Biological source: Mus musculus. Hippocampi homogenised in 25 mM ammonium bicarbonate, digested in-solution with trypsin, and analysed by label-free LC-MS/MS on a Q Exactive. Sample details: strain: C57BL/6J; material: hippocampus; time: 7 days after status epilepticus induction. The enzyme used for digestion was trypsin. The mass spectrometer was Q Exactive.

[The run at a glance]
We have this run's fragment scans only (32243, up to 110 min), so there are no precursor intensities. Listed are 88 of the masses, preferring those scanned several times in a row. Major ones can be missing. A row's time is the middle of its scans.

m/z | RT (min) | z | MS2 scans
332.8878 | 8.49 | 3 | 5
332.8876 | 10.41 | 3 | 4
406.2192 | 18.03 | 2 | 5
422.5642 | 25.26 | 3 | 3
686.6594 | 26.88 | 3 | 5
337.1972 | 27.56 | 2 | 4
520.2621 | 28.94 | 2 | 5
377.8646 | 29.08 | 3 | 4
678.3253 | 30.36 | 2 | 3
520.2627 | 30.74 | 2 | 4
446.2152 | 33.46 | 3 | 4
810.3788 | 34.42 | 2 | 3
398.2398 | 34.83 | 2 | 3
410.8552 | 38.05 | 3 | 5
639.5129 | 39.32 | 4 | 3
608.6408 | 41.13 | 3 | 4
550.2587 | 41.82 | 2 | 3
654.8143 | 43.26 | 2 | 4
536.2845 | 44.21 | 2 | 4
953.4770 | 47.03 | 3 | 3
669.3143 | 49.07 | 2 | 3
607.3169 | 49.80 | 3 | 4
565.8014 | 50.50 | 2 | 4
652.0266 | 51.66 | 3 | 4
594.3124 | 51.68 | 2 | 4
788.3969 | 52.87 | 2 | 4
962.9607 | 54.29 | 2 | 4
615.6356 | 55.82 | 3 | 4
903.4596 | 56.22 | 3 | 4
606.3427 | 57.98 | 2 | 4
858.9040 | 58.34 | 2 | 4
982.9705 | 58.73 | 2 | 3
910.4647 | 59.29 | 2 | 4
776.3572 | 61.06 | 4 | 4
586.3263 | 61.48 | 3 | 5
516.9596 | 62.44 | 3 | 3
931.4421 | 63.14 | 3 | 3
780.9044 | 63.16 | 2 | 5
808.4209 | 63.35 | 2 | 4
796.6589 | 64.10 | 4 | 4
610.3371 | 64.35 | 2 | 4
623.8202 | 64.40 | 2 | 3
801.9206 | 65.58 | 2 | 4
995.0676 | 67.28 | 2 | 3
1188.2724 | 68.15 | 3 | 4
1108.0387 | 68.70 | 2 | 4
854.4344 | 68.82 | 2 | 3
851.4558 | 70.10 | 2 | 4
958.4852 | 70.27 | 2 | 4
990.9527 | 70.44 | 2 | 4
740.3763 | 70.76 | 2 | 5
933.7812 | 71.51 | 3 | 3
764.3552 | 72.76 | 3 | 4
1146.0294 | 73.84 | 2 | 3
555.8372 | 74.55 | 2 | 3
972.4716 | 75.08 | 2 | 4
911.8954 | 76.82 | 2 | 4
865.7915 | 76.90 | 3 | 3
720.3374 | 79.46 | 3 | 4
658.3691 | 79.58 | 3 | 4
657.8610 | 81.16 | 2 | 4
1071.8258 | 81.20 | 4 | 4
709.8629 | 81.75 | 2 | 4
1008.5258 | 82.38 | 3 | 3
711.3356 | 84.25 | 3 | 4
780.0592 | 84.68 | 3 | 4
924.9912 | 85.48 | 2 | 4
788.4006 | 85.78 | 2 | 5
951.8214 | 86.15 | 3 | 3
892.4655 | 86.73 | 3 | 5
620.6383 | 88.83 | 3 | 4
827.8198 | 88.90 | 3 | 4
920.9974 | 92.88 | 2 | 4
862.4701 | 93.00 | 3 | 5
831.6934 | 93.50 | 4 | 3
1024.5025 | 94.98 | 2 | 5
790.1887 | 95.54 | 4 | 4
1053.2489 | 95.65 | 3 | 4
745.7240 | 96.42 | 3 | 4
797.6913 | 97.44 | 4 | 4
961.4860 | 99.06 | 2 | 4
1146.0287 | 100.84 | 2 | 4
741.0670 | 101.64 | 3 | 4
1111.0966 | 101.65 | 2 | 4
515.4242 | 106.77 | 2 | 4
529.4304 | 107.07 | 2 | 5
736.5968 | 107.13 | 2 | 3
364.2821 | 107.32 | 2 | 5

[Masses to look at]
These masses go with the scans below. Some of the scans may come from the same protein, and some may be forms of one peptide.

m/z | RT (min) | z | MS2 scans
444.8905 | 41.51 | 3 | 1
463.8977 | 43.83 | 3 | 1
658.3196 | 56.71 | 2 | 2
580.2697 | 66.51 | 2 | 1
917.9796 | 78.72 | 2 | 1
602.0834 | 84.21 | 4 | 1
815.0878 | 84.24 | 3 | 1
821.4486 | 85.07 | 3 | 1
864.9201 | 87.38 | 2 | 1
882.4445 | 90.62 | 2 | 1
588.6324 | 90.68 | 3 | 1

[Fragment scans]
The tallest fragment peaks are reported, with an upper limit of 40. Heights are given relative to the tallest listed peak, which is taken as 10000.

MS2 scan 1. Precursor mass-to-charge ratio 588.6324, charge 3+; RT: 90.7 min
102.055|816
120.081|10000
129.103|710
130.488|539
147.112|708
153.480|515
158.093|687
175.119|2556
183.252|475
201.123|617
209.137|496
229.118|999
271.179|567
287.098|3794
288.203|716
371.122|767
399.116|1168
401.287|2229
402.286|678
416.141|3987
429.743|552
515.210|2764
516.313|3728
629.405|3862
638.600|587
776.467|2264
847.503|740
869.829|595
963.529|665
Peak annotations:
* 120.08 = imm F
* 416.14 = b3
* 287.10 = b2
* 516.31 = y4
* 515.21 = b4
* 175.12 = y1
* 776.47 = y6
* 401.29 = y3
* 399.12 = b3-NH3
* 229.12 = int EV
* 102.06 = imm E
* 847.50 = y7
* 288.20 = y2
* 158.09 = y1-NH3
* 201.12 = int SL
* 271.18 = y2-NH3
Best match: (+57.02)-NDEVSSLDAFLDLIR
Reliability: 0.75
Alternatives: something else (confidence 0.25)

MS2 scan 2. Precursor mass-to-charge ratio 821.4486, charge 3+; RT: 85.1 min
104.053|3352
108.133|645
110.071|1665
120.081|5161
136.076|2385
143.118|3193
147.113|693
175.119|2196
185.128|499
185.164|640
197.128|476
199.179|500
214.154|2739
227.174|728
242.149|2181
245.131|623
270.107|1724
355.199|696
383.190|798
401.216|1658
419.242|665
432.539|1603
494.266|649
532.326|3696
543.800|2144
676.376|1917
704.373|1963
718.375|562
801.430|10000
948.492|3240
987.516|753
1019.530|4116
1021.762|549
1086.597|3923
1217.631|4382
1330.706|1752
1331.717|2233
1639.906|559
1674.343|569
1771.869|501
Peak annotations:
* 801.43 = y7
* 120.08 = imm F
* 1217.63 = b11
* 1019.53 = y9
* 1086.60 = b10
* 532.33 = y4
* 104.05 = imm M
* 948.49 = y8
* 143.12 = a1
* 214.15 = a2
* 1331.72 = b12 13C
* 175.12 = y1
* 242.15 = b2
* 543.80 = b10^2+
* 704.37 = y6
* 676.38 = b6
* 1330.71 = b12
* 270.11 = int PGD
* 110.07 = imm H
* 401.22 = y7^2+
* 383.19 = int PGDI
* 987.52 = b9
* 227.17 = int LI
* 419.24 = y3
* 494.27 = b9^2+
* 245.13 = int ML
* 199.18 = int LI-CO
* 185.13 = int IA
Best match: (+57.02)-LASPIHPDVVMLIAFPGDILMR
Reliability: 0.45
Alternatives: LASPIH(+57.02)PDVVMLIAFPGDILMR (confidence 0.15); something else (confidence 0.40)
Positional isomers that this scan does not fully resolve.

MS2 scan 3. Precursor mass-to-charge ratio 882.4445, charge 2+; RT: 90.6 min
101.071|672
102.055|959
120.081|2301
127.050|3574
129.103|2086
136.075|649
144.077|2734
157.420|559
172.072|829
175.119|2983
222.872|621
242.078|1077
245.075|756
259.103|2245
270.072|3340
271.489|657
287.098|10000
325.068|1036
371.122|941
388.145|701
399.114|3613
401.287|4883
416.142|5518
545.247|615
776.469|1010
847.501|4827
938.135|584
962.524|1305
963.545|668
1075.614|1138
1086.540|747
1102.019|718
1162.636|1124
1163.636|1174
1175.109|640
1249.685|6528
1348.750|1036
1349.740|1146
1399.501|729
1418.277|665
Peak annotations:
* 287.10 = b2
* 1249.69 = y11
* 416.14 = b3
* 401.29 = y3
* 847.50 = y7
* 399.11 = b3-NH3
* 270.07 = b2-NH3
* 175.12 = y1
* 144.08 = a1
* 120.08 = imm F
* 259.10 = a2
* 962.52 = y8
* 1163.64 = y10 13C
* 1075.61 = y9
* 1162.64 = y10
* 1348.75 = y12
* 776.47 = y6
* 102.06 = imm E
* 172.07 = b1
* 245.08 = int DE
* 388.15 = a3
Best match: (+57.02)-NDEVSSLDAFLDLIR
Reliability: 0.80
Alternatives: something else (confidence 0.20)

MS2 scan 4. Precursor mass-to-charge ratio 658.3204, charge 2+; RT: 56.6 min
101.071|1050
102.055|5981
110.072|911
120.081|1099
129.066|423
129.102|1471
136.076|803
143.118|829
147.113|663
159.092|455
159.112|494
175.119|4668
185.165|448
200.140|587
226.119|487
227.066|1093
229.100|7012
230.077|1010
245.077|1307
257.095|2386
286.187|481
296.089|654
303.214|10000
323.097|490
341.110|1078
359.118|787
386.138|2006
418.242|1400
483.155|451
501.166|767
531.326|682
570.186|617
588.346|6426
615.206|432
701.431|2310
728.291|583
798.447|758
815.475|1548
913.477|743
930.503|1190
Peak annotations:
* 303.21 = y2
* 229.10 = a2
* 588.35 = y5
* 102.06 = imm E
* 175.12 = y1
* 257.10 = b2
* 701.43 = y6
* 386.14 = b3
* 815.48 = y7
* 418.24 = y3
* 245.08 = int ED
* 930.50 = y8
* 227.07 = int ED-H2O
* 341.11 = int EDN-H2O
* 230.08 = int DN
* 359.12 = int EDN
* 501.17 = b4
* 798.45 = y7-NH3
* 913.48 = y8-NH3
* 531.33 = y4
* 728.29 = b6
* 286.19 = y2-NH3
* 483.16 = b4-H2O
* 615.21 = b5
Best match: C(+39.99)LEDNLGIDKR
Reliability: 0.75
Alternatives: something else (confidence 0.25)

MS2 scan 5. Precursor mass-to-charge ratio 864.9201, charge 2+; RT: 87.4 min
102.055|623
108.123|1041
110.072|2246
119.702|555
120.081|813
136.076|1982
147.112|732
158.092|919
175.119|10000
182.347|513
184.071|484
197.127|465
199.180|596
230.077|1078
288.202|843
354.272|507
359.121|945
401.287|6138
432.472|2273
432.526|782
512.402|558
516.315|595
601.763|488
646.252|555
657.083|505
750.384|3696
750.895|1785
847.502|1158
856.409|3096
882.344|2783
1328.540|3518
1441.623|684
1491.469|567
Peak annotations:
* 175.12 = y1
* 401.29 = y3
* 750.38 = y13^2+
* 1328.54 = b12
* 856.41 = p-NH3^2+
* 882.34 = b8
* 847.50 = y7
* 230.08 = b2
* 359.12 = b3
* 158.09 = y1-NH3
* 288.20 = y2
* 120.08 = imm F
* 1441.62 = b13
* 102.06 = imm E
* 516.32 = y4
Best match: NDEVSSLDAFLDLIR with a sodium ion in place of a proton (+21.982 Da); the site is not settled
Reliability: 0.90

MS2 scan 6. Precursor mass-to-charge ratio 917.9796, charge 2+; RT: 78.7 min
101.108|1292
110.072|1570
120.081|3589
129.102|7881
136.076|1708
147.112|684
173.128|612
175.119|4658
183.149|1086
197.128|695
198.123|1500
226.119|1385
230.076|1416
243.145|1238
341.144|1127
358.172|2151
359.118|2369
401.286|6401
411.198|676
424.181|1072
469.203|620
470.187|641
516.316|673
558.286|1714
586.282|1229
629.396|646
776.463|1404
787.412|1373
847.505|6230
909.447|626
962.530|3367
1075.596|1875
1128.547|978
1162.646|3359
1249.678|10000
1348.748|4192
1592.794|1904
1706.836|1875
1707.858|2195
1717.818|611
Relative to scan 5, the neutral mass is about 106.12 Da heavier. Recurring here: scan 5's y1, y3, y4 and y7.
Peak annotations:
* 1249.68 = y11
* 401.29 = y3
* 847.51 = y7
* 175.12 = y1
* 1348.75 = y12
* 120.08 = imm F
* 962.53 = y8
* 1162.65 = y10
* 359.12 = int NDE
* 358.17 = b3
* 1592.79 = y14
* 1706.84 = y15
* 558.29 = a5
* 230.08 = int ND
* 776.46 = y6
* 226.12 = b2-NH3
* 101.11 = a1
* 243.15 = b2
* 586.28 = b5
* 341.14 = b3-NH3
* 516.32 = y4
* 629.40 = y5
* 470.19 = b4-NH3
* 469.20 = b4-H2O
Best match: KNDEVSSLDAFLDLIR
Reliability: 0.99

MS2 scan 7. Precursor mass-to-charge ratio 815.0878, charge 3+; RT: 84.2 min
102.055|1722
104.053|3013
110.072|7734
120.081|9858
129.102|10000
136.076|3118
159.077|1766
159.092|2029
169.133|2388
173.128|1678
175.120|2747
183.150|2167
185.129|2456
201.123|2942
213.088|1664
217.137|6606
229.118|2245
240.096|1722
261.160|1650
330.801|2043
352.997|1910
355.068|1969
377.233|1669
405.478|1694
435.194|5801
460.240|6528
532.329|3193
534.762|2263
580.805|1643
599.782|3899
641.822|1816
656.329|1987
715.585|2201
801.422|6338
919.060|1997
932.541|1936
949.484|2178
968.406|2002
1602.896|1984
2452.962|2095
Peak annotations:
* 120.08 = imm F
* 110.07 = imm H
* 801.42 = y7
* 435.19 = b8^2+
* 599.78 = b11^2+
* 532.33 = y4
* 104.05 = imm M
* 175.12 = y1
* 185.13 = b2
* 656.33 = b12^2+
Best match: LASPIHPDVVMLIAFPGDILMR with a calcium ion in place of two protons (+37.947 Da) (unlocalised)
Reliability: 0.40
Alternatives: something else (confidence 0.60)

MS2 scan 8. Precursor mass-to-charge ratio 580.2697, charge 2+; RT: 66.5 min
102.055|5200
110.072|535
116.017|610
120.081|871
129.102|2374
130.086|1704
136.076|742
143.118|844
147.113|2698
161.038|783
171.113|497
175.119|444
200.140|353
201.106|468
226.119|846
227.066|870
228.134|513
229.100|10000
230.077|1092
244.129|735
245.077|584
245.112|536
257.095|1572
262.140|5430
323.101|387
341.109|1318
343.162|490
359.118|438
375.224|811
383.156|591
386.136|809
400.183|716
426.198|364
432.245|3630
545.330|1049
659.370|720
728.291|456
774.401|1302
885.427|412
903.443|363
Peak annotations:
* 229.10 = a2
* 262.14 = y2
* 102.06 = imm E
* 432.25 = y4
* 147.11 = y1
* 129.10 = y1-H2O
* 130.09 = y1-NH3
* 257.10 = b2
* 341.11 = int EDN-H2O
* 774.40 = y7
* 230.08 = int DN
* 545.33 = y5
* 227.07 = int ED-H2O
* 143.12 = int LG-CO
* 375.22 = y3
* 386.14 = b3
* 244.13 = y2-H2O
* 659.37 = y6
* 400.18 = int DNLG
* 116.02 = a1
* 245.08 = int ED
* 245.11 = y2-NH3
* 228.13 = int NL
* 171.11 = int LG
* 343.16 = int DNL
* 728.29 = b6
* 359.12 = int EDN
* 885.43 = y8-H2O
* 903.44 = y8
* 200.14 = int NL-CO
Best match: C(+39.99)LEDNLGIDK
Reliability: 0.75
Alternatives: something else (confidence 0.25)

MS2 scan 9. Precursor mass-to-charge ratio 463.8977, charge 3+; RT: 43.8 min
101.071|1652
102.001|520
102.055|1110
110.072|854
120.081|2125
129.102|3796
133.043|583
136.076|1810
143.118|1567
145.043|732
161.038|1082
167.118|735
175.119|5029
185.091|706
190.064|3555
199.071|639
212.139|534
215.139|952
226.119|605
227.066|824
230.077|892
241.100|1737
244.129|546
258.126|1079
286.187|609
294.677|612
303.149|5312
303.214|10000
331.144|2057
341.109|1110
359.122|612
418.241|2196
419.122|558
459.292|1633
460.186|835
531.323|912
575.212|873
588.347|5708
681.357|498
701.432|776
Peak annotations:
* 303.21 = y2
* 588.35 = y5
* 303.15 = a2
* 175.12 = y1
* 190.06 = a1
* 418.24 = y3
* 331.14 = b2
* 102.06 = imm E
* 341.11 = int EDN-H2O
* 531.32 = y4
* 230.08 = int DN
* 575.21 = b4
* 460.19 = b3
* 701.43 = y6
* 294.68 = y5^2+
* 359.12 = int EDN
* 286.19 = y2-NH3
* 133.04 = imm C(cam)
* 244.13 = int DK
Best match: (+57.02)-C(+57.02)LEDNLGIDKR
Reliability: 0.70
Alternatives: something else (confidence 0.30)

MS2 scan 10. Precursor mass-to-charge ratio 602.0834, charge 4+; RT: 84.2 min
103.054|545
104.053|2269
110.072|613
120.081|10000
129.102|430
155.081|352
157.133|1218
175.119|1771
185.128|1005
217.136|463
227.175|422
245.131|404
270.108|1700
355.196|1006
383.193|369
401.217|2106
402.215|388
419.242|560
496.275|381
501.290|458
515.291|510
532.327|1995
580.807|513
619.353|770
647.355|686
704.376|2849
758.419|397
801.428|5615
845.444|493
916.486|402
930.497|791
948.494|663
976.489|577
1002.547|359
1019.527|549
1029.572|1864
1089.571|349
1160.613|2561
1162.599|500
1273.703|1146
Peak annotations:
* 120.08 = imm F
* 801.43 = y7
* 704.38 = y6
* 1160.61 = b11
* 104.05 = imm M
* 401.22 = y7^2+
* 532.33 = y4
* 1029.57 = b10
* 175.12 = y1
* 270.11 = int PGD
* 157.13 = a2
* 1273.70 = b12
* 185.13 = b2
* 930.50 = b9
* 619.35 = b6
* 647.36 = y5
* 948.49 = y8
* 110.07 = imm H
* 419.24 = y3
* 1019.53 = y9
* 580.81 = b11^2+
* 515.29 = b10^2+
* 845.44 = y15^2+
* 217.14 = int ML-CO
* 227.18 = int LI
* 245.13 = int ML
* 402.22 = y3-NH3
* 496.28 = int PGDIL
* 383.19 = int PGDI
* 155.08 = int PG
Best match: LASPIHPDVVMLIAFPGDILMR
Reliability: 0.99

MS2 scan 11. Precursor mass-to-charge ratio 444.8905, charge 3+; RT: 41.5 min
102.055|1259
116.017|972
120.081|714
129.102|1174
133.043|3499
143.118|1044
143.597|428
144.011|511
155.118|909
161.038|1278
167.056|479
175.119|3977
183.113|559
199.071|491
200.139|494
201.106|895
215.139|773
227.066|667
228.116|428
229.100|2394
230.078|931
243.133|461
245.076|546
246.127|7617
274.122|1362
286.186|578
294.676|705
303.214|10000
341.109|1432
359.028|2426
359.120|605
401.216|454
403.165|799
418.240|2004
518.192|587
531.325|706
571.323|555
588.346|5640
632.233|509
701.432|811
Peak annotations:
* 303.21 = y2
* 246.13 = a2
* 588.35 = y5
* 175.12 = y1
* 133.04 = a1
* 418.24 = y3
* 341.11 = int EDN-H2O
* 274.12 = b2
* 102.06 = imm E
* 230.08 = int DN
* 701.43 = y6
* 403.17 = b3
* 215.14 = int LE-CO
* 531.33 = y4
* 294.68 = y5^2+
* 227.07 = int ED-H2O
* 359.12 = int EDN
* 518.19 = b4
* 286.19 = y2-NH3
* 571.32 = y5-NH3
* 245.08 = int ED
* 632.23 = b5
* 243.13 = int LE
* 401.22 = y3-NH3
* 143.60 = y2-NH3^2+
Best match: C(+57.02)LEDNLGIDKR
Reliability: 0.99

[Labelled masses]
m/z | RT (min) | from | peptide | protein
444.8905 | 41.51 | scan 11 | C(+57.02)LEDNLGIDKR | Slc1a2
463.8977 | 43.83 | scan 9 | (+57.02)-C(+57.02)LEDNLGIDKR (uncertain) | Slc1a2, if the peptide is right
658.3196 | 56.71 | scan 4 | C(+39.99)LEDNLGIDKR (uncertain) | Slc1a2, if the peptide is right
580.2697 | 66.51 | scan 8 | C(+39.99)LEDNLGIDK (uncertain) | Slc1a2, if the peptide is right
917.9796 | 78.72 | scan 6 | KNDEVSSLDAFLDLIR | Slc1a2
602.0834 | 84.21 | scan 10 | LASPIHPDVVMLIAFPGDILMR | Slc1a2
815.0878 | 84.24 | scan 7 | LASPIHPDVVMLIAFPGDILMR, carrying a calcium ion in place of two protons (+37.947 Da) at an undetermined site (only a guess) | Slc1a2, if the peptide is right
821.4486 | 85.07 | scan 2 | (+57.02)-LASPIHPDVVMLIAFPGDILMR (only a guess) | Slc1a2, if the peptide is right
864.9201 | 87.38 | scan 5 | NDEVSSLDAFLDLIR with a sodium ion in place of a proton (+21.982 Da); the site is not settled | Slc1a2
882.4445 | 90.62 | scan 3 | (+57.02)-NDEVSSLDAFLDLIR (uncertain) | Slc1a2, if the peptide is right
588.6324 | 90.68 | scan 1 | (+57.02)-NDEVSSLDAFLDLIR (uncertain) | Slc1a2, if the peptide is right

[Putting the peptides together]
- Scans 5, 6, 10 and 11: 4 peptides of Excitatory amino acid transporter 2 (Slc1a2, P43006). These scans cover residues 66-87, 158-173 and 373-383 of its 572 residues. Scans 1, 2, 3, 4, 7, 8 and 9 may belong here too.